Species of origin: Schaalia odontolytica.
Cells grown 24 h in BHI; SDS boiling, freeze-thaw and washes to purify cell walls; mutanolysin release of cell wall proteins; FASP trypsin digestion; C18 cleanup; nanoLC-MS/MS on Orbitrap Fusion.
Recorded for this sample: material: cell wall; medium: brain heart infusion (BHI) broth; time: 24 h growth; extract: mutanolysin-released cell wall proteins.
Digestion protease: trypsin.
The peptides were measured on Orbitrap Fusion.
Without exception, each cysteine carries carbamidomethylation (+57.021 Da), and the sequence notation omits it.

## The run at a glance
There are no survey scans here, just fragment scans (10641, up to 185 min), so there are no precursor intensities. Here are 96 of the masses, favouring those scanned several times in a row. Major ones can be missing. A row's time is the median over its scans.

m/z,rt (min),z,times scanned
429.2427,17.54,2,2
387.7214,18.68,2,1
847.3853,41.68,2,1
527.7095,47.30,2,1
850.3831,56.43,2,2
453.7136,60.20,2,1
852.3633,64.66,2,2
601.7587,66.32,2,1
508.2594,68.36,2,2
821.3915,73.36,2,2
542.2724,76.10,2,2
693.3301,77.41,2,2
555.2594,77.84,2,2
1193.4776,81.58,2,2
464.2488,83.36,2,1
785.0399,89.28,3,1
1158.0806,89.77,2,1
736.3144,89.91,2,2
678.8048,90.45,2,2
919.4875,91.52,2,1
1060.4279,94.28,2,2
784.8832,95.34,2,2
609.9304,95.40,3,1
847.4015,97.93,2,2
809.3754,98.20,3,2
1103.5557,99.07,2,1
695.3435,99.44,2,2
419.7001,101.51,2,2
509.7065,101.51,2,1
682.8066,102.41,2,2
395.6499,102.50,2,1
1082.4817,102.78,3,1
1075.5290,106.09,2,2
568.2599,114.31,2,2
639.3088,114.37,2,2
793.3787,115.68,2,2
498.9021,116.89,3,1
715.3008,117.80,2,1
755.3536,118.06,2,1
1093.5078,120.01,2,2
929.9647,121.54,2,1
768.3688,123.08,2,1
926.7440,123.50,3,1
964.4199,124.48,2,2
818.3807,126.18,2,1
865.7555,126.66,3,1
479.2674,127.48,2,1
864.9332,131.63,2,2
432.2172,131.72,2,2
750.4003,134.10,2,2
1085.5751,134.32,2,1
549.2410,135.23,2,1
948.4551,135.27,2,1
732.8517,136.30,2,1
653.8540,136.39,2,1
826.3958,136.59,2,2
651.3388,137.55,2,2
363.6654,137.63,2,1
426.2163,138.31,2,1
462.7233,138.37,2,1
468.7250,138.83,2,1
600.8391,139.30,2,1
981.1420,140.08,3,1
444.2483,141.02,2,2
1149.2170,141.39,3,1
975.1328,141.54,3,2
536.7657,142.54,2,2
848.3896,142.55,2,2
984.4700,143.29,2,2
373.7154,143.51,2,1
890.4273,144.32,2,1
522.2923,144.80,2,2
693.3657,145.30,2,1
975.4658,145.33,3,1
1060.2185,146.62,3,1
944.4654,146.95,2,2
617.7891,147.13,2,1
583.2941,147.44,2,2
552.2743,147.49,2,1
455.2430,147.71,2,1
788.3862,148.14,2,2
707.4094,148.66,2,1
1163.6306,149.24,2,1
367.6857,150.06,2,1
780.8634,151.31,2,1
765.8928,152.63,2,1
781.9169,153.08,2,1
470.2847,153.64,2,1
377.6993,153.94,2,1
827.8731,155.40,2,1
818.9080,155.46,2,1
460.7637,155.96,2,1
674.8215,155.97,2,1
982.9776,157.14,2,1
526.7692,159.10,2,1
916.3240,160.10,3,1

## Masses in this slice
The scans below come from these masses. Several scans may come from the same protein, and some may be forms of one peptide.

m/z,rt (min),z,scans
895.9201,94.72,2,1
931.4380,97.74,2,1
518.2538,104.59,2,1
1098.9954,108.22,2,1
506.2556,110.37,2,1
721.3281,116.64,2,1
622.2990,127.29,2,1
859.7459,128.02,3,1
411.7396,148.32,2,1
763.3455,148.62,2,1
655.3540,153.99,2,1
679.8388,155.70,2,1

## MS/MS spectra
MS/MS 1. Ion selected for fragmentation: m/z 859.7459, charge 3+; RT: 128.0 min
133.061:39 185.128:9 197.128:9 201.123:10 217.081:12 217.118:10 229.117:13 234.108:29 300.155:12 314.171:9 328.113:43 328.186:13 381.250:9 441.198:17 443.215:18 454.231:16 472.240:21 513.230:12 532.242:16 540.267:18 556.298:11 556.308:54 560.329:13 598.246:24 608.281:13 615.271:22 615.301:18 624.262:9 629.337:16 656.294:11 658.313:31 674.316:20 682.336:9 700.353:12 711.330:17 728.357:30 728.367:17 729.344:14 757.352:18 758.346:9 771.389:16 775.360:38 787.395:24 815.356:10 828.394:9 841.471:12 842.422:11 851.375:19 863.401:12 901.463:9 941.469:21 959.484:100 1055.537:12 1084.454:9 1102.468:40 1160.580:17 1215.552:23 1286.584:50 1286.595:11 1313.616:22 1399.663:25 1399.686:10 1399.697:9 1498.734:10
Fragment annotation:
ion	m/z
y1 +N	133.061
y2 +T	234.108
y9	851.375
b2 +LA	185.128
b4 +PV	381.250
b8	787.395
b10 +AT	959.484
b13 +PDD	1286.595
b14 +L	1399.663
b15 +V	1498.734
y2-NH3	217.081
b10-H2O	941.469
int. PDD	328.113
int. DLV	328.186
int. PDDL	441.198
int. DDLV	443.215
int. PVYGD	532.242
int. PDDLV	540.267
Leading candidate: LAPVYGDAATPDDLVVEGGVDTTSTN (probable)
From: Amino acid ABC transporter substrate-binding protein (APY09_03255, A0A0V8RZA4)

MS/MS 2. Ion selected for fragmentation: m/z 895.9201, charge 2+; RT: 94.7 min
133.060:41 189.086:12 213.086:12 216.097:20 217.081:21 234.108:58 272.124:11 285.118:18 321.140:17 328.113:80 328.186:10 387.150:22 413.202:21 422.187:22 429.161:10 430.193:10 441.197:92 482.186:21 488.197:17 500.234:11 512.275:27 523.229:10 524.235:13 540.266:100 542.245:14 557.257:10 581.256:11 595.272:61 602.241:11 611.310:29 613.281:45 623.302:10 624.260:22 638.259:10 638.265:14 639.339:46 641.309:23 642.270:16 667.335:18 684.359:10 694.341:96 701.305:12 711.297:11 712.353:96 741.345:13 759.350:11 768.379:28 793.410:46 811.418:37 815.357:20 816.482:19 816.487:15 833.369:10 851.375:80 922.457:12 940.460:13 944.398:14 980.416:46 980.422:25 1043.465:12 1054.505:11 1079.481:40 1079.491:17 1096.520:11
Compared with scan 1, this peptide measures about 786.39 Da lighter. Shared peaks include that scan's y1, y2 and y9. Shifted by that mass: scan 1's b14 to 613.281 (b6 here), b15 to 712.353 (b7 here).
Fragment annotation:
ion	m/z
y1 +N	133.060
y2 +T	234.108
y3 +S	321.140
y4 +T	422.187
y5 +T	523.229
y6 +D	638.265
y9 +GGV	851.375
y10 +E	980.416
y11 +V	1079.481
b6	613.281
b7 +V	712.353
b8 +V	811.418
b9 +E	940.460
b11 +GG	1054.505
y2-H2O	216.097
y2-NH3	217.081
y9-H2O	833.369
b5-H2O	482.186
b6-H2O	595.272
b7-H2O	694.341
b8-H2O	793.410
b9-H2O	922.457
a7	684.359
int. TS	189.086
int. PD	213.086
int. GVD	272.124
int. PDD	328.113
int. DLV	328.186
int. TPDD	429.161
int. PDDL	441.197
int. PDDLV	540.266
Leading candidate: ATPDDLVVEGGVDTTSTN (confident)
From: Amino acid ABC transporter substrate-binding protein (APY09_03255, A0A0V8RZA4)

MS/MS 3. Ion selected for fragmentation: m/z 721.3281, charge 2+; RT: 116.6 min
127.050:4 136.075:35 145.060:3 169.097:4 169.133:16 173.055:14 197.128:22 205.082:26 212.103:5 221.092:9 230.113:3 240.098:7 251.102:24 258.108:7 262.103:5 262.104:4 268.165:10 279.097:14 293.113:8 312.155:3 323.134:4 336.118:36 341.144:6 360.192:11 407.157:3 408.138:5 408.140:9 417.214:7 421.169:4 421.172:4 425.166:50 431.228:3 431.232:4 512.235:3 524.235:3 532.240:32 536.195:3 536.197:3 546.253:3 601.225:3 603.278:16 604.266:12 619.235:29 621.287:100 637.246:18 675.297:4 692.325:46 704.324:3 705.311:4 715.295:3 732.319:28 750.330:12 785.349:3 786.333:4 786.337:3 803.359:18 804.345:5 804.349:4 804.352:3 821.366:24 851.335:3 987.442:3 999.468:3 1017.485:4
Fragment annotation:
ion	m/z
y2 +DA	205.082
y3 +G	262.104
y4 +Y	425.166
y5 +V	524.235
y6 +P	621.287
y7 +A	692.325
b2 +DY	279.097
b3 +E	408.140
b4 +Q	536.197
b5 +T	637.246
b6 +L	750.330
b7 +A	821.366
b9 +PV	1017.485
y4-H2O	407.157
y6-H2O	603.278
b5-H2O	619.235
b6-H2O	732.319
b7-H2O	803.359
b7-NH3	804.345
a2	251.102
int. GD-CO	145.060
int. AP	169.097
int. PV-CO	169.133
int. GD	173.055
int. PV	197.128
int. QT-H2O	212.103
int. YG	221.092
int. QT	230.113
int. EQ-H2O	240.098
int. EQ	258.108
int. APV	268.165
int. YE	293.113
int. YGD	336.118
int. PVY	360.192
int. PVYG	417.214
int. YEQ	421.172
int. APVY	431.228
int. PVYGD	532.240
Imm-Y	136.075
Leading candidate: DYEQTLAPVYGDA (confident)
From: Amino acid ABC transporter substrate-binding protein (APY09_03255, A0A0V8RZA4)

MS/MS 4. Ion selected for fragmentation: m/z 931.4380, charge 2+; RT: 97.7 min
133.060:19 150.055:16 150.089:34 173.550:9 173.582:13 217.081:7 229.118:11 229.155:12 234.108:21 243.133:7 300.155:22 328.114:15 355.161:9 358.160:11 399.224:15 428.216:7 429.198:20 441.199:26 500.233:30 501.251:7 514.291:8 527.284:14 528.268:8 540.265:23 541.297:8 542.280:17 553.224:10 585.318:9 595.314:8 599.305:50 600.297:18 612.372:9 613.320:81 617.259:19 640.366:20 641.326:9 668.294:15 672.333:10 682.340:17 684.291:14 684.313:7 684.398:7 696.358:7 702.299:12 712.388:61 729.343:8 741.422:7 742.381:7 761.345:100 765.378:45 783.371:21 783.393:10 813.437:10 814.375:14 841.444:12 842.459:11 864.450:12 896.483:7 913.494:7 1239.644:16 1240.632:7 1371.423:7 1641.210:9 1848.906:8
Compared with scan 2, this peptide measures about 71.04 Da heavier. The peaks in common include scan 2's y1 and y2. Shifted by that mass: scan 2's b6 to 684.313 (b7 here), b7 to 783.393 (b8 here).
Fragment annotation:
ion	m/z
y1 +N	133.060
y2 +T	234.108
b7	684.313
b8 +V	783.393
y2-NH3	217.081
b6-H2O	553.224
b8-H2O	765.378
b9-H2O	864.450
Leading candidate: AATPDDLVVEGGVDTTSTN (possible)
From: Amino acid ABC transporter substrate-binding protein (APY09_03255, A0A0V8RZA4), if the peptide is right

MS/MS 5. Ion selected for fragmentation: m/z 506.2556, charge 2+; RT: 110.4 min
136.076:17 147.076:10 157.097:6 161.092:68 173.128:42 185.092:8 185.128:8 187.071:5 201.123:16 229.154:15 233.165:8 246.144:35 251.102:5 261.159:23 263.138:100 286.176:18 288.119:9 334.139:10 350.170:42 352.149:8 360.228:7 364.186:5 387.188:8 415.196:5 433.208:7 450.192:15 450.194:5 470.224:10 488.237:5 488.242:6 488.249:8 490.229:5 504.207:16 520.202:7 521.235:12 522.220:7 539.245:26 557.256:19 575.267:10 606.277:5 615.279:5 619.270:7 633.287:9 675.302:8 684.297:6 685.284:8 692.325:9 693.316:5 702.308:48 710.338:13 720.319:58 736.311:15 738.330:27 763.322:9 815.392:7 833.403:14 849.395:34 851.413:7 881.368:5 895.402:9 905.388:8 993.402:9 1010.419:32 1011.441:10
Fragment annotation:
ion	m/z
y2 +AA	161.092
b2 +SL	201.123
b4 +GE	387.188
b5 +T	488.237
b6 +S	575.267
b7 +Y	738.330
b8 +I	851.413
b5-H2O	470.224
b6-H2O	557.256
b7-H2O	720.319
b8-H2O	833.403
a2	173.128
a7	710.338
int. GET	288.119
int. TSY-H2O	334.139
int. TSY	352.149
int. SYI	364.186
Imm-Y	136.076
Leading candidate: SLGETSYIAA (confident)
From: Amino acid ABC transporter substrate-binding protein (APY09_03255, A0A0V8RZA4)

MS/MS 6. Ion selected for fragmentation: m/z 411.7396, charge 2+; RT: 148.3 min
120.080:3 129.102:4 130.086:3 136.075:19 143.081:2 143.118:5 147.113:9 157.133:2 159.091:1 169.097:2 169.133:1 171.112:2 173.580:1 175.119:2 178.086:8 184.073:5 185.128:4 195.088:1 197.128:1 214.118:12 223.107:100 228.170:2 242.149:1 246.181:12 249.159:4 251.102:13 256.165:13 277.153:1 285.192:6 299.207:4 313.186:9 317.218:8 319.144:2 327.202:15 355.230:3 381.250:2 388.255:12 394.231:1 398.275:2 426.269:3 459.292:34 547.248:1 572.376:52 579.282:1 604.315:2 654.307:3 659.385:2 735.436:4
Fragment annotation:
ion	m/z
y1 +K	147.113
y2 +V	246.181
y3 +A	317.218
y4 +A	388.255
y5 +A	459.292
y6 +I	572.376
y7 +Y	735.436
b2 +SY	251.102
y1-H2O	129.102
y1-NH3	130.086
y2-H2O	228.170
y3-H2O	299.207
a2	223.107
int. AA	143.081
int. AV-CO	143.118
int. IA-CO	157.133
int. AV	171.112
int. IA	185.128
int. AAA	214.118
int. AAV	242.149
int. YI-CO	249.159
int. IAA	256.165
int. YI	277.153
int. AAAV	313.186
int. IAAA	327.202
Imm-Y	136.075
Leading candidate: SYIAAAVK (confident)
From: Amino acid ABC transporter substrate-binding protein (APY09_03255, A0A0V8RZA4)

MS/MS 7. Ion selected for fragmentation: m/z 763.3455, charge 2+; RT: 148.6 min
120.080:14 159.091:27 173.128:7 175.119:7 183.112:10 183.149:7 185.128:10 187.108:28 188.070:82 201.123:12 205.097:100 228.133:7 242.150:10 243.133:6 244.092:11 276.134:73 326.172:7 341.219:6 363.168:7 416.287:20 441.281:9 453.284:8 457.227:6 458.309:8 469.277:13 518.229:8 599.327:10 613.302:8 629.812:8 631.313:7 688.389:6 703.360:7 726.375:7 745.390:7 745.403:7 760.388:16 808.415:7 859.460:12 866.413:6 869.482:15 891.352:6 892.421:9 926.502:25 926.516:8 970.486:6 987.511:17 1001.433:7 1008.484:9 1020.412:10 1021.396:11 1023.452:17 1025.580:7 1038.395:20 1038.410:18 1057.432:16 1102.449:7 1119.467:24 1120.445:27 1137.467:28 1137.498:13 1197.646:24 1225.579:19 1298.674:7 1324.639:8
Fragment annotation:
ion	m/z
y1 +W	205.097
y2 +A	276.134
b3 +GDA	244.092
b10	1038.395
b11 +V	1137.467
b9-H2O	891.352
b11-H2O	1119.467
b11-NH3	1120.445
Imm-F	120.080
Imm-W	159.091
Leading candidate: GDAFSTDNTEVIAW (probable)
From: Amino acid ABC transporter substrate-binding protein (APY09_03255, A0A0V8RZA4)

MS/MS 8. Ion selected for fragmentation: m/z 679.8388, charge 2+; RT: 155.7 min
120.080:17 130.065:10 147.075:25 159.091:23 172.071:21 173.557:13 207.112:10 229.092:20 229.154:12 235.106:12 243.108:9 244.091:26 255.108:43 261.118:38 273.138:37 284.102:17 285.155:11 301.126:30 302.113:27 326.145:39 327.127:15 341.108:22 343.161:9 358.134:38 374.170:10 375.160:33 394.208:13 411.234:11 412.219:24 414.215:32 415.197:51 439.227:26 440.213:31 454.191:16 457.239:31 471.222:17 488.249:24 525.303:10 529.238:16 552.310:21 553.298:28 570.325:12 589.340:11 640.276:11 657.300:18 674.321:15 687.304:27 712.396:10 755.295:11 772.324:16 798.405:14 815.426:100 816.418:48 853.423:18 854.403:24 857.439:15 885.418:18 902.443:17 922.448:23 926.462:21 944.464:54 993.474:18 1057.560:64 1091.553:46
Fragment annotation:
ion	m/z
y1 +Q	147.075
y2 +N	261.118
y3 +N	375.160
y4 +L	488.249
y5 +W	674.321
y7 +LD	902.443
b2 +GN	172.071
b5 +TAL	457.239
b6 +L	570.325
y2-H2O	243.108
y2-NH3	244.091
y3-NH3	358.134
y4-NH3	471.222
y5-NH3	657.300
y6-NH3	772.324
y7-NH3	885.418
b3-H2O	255.108
b4-H2O	326.145
b4-NH3	327.127
b5-H2O	439.227
b5-NH3	440.213
b6-H2O	552.310
b6-NH3	553.298
b8-H2O	853.423
b8-NH3	854.403
int. NN	229.092
int. DW	302.113
int. WLN	414.215
int. LDW	415.197
int. DWLN	529.238
Imm-W	159.091
Leading candidate: GNTALLDWLNNQ (confident)
From: Amino acid ABC transporter substrate-binding protein (APY09_03255, A0A0V8RZA4)

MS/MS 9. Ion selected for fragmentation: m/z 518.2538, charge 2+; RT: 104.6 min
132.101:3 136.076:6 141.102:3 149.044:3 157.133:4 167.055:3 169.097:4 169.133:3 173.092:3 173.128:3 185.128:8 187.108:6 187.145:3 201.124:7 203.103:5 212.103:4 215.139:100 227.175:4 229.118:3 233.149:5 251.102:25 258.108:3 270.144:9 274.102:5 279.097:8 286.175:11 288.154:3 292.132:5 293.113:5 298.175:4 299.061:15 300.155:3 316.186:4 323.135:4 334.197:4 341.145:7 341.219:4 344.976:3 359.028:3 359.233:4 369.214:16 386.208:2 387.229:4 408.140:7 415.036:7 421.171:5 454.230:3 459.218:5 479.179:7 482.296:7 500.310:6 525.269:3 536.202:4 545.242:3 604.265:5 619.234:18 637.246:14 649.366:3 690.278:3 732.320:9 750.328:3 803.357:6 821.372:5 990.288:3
Against scan 3, this peptide measures about 406.15 Da lighter. Recurring here: that scan's b2, b3, b4, b5, b6 and b7. Shifted by that mass: scan 3's y6 to 215.139 (y2 here), y7 to 286.175 (y3 here).
Fragment annotation:
ion	m/z
y2 +PV	215.139
y3 +A	286.175
y5 +TL	500.310
b2 +DY	279.097
b3 +E	408.140
b4 +Q	536.202
b5 +T	637.246
b6 +L	750.328
b7 +A	821.372
y5-H2O	482.296
b5-H2O	619.234
b6-H2O	732.320
b7-H2O	803.357
a2	251.102
int. AP-CO	141.102
int. LA-CO	157.133
int. AP	169.097
int. LA	185.128
int. EQ	258.108
int. YE	293.113
int. YEQ	421.171
Imm-Y	136.076
Leading candidate: DYEQTLAPV (confident)
From: Amino acid ABC transporter substrate-binding protein (APY09_03255, A0A0V8RZA4)

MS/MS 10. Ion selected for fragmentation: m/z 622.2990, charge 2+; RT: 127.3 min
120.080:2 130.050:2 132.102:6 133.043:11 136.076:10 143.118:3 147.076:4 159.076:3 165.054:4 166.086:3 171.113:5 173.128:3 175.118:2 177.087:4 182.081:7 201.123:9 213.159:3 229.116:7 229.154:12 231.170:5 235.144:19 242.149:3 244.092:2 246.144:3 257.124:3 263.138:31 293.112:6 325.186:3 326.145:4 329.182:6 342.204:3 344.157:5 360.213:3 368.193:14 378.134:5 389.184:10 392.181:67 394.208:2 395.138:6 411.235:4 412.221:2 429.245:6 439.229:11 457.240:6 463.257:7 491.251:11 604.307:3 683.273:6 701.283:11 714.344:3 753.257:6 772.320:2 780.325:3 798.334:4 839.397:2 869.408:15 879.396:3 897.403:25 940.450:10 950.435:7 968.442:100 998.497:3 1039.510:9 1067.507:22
Fragment annotation:
ion	m/z
y2 +AS	177.087
b3 +EGG	244.092
b7	701.283
b8 +P	798.334
b9 +V	897.403
b10 +A	968.442
b11 +V	1067.507
y4-H2O	329.182
y11-H2O	1039.510
b7-H2O	683.273
b8-H2O	780.325
b9-H2O	879.396
b10-H2O	950.435
a2	159.076
a9	869.408
a10	940.450
int. AVA	242.149
Leading candidate: EGGDRGEPVAVAS (confident)
From: Iron-sulfur cluster carrier protein (APY09_05245, A0A0V8RSF4)

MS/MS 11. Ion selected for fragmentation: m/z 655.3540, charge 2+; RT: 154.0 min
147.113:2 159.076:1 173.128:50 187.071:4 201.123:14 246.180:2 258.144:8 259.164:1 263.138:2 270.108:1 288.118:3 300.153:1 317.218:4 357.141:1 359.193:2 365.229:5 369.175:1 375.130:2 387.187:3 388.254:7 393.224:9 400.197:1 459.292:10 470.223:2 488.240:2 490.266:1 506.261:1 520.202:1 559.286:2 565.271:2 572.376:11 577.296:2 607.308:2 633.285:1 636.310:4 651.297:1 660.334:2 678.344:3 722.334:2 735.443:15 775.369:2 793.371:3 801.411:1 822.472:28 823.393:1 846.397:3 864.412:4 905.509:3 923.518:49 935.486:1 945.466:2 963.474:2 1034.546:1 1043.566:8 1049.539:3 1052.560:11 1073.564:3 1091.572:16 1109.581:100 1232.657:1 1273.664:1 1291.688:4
Against scan 5, this peptide measures about 298.20 Da heavier. Recurring here: scan 5's b2 and b4. Moved by the same mass: scan 5's y2 to 459.292 (y5 here).
Fragment annotation:
ion	m/z
y1 +K	147.113
y2 +V	246.180
y3 +A	317.218
y4 +A	388.254
y5 +A	459.292
y6 +I	572.376
y7 +Y	735.443
y8 +S	822.472
y9 +T	923.518
y10 +E	1052.560
y11 +G	1109.581
b2 +SL	201.123
b3 +G	258.144
b4 +E	387.187
y9-H2O	905.509
y10-H2O	1034.546
y11-H2O	1091.572
b4-H2O	369.175
b5-H2O	470.223
a2	173.128
a4	359.193
int. GE-CO	159.076
int. GE	187.071
int. GET-H2O	270.108
int. GET	288.118
int. LGE	300.153
Leading candidate: SLGETSYIAAAVK (confident)
From: Amino acid ABC transporter substrate-binding protein (APY09_03255, A0A0V8RZA4)

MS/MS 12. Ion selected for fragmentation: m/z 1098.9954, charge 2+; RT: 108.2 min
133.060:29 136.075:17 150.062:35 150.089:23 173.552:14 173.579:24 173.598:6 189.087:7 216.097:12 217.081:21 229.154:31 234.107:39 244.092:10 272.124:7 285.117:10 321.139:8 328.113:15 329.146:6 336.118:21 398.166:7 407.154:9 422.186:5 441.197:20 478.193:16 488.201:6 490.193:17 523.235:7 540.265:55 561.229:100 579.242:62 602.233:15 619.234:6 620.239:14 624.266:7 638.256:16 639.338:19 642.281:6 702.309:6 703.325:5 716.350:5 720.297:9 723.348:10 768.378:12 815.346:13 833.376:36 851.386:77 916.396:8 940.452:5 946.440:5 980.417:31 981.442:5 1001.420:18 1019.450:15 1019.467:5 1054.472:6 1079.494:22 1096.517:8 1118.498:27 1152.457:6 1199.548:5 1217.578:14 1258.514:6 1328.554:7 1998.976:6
Relative to scan 1, the neutral mass is about 380.24 Da lighter. The peaks in common include that scan's y1, y2 and y9. Moved by the same mass: scan 1's b8 to 407.154 (b4 here), b10 to 579.242 (b6 here), b15 to 1118.498 (b11 here).
Fragment annotation:
ion	m/z
y1 +N	133.060
y2 +T	234.107
y3 +S	321.139
y4 +T	422.186
y5 +T	523.235
y6 +D	638.256
y9 +GGV	851.386
y10 +E	980.417
y11 +V	1079.494
b3 +YGD	336.118
b4 +A	407.154
b5 +A	478.193
b6 +T	579.242
b10	1019.450
b11 +V	1118.498
b12 +V	1217.578
y2-H2O	216.097
y2-NH3	217.081
y7-NH3	720.297
y9-H2O	833.376
b6-H2O	561.229
b10-H2O	1001.420
b12-H2O	1199.548
int. TS	189.087
int. GDA	244.092
int. GVD	272.124
int. PDD	328.113
int. GGVD	329.146
int. PDDL	441.197
int. PDDLV	540.265
int. PDDLVV	639.338
Imm-Y	136.075
Leading candidate: YGDAATPDDLVVEGGVDTTSTN (confident)
From: Amino acid ABC transporter substrate-binding protein (APY09_03255, A0A0V8RZA4)

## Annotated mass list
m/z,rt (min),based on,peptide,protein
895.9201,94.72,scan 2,ATPDDLVVEGGVDTTSTN,Amino acid ABC transporter substrate-binding protein (A0A0V8RZA4)
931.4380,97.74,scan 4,AATPDDLVVEGGVDTTSTN (uncertain),"Amino acid ABC transporter substrate-binding protein (A0A0V8RZA4), if the peptide is right"
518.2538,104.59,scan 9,DYEQTLAPV,Amino acid ABC transporter substrate-binding protein (A0A0V8RZA4)
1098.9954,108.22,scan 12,YGDAATPDDLVVEGGVDTTSTN,Amino acid ABC transporter substrate-binding protein (A0A0V8RZA4)
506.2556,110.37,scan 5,SLGETSYIAA,Amino acid ABC transporter substrate-binding protein (A0A0V8RZA4)
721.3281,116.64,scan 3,DYEQTLAPVYGDA,Amino acid ABC transporter substrate-binding protein (A0A0V8RZA4)
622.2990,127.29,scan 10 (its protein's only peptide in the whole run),EGGDRGEPVAVAS,Iron-sulfur cluster carrier protein (A0A0V8RSF4) (rests on one peptide)
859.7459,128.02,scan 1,LAPVYGDAATPDDLVVEGGVDTTSTN,Amino acid ABC transporter substrate-binding protein (A0A0V8RZA4)
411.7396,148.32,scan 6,SYIAAAVK,Amino acid ABC transporter substrate-binding protein (A0A0V8RZA4)
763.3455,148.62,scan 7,GDAFSTDNTEVIAW,Amino acid ABC transporter substrate-binding protein (A0A0V8RZA4)
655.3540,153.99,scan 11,SLGETSYIAAAVK,Amino acid ABC transporter substrate-binding protein (A0A0V8RZA4)
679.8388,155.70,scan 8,GNTALLDWLNNQ,Amino acid ABC transporter substrate-binding protein (A0A0V8RZA4)

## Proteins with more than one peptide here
- Scans 1, 2, 3, 5, 6, 7, 8, 9, 11 and 12: 10 peptides of Amino acid ABC transporter substrate-binding protein (APY09_03255, A0A0V8RZA4). These scans cover residues 206-219, 232-244, 246-257 and 270-300 of its 300 residues. Scan 4 may belong here too.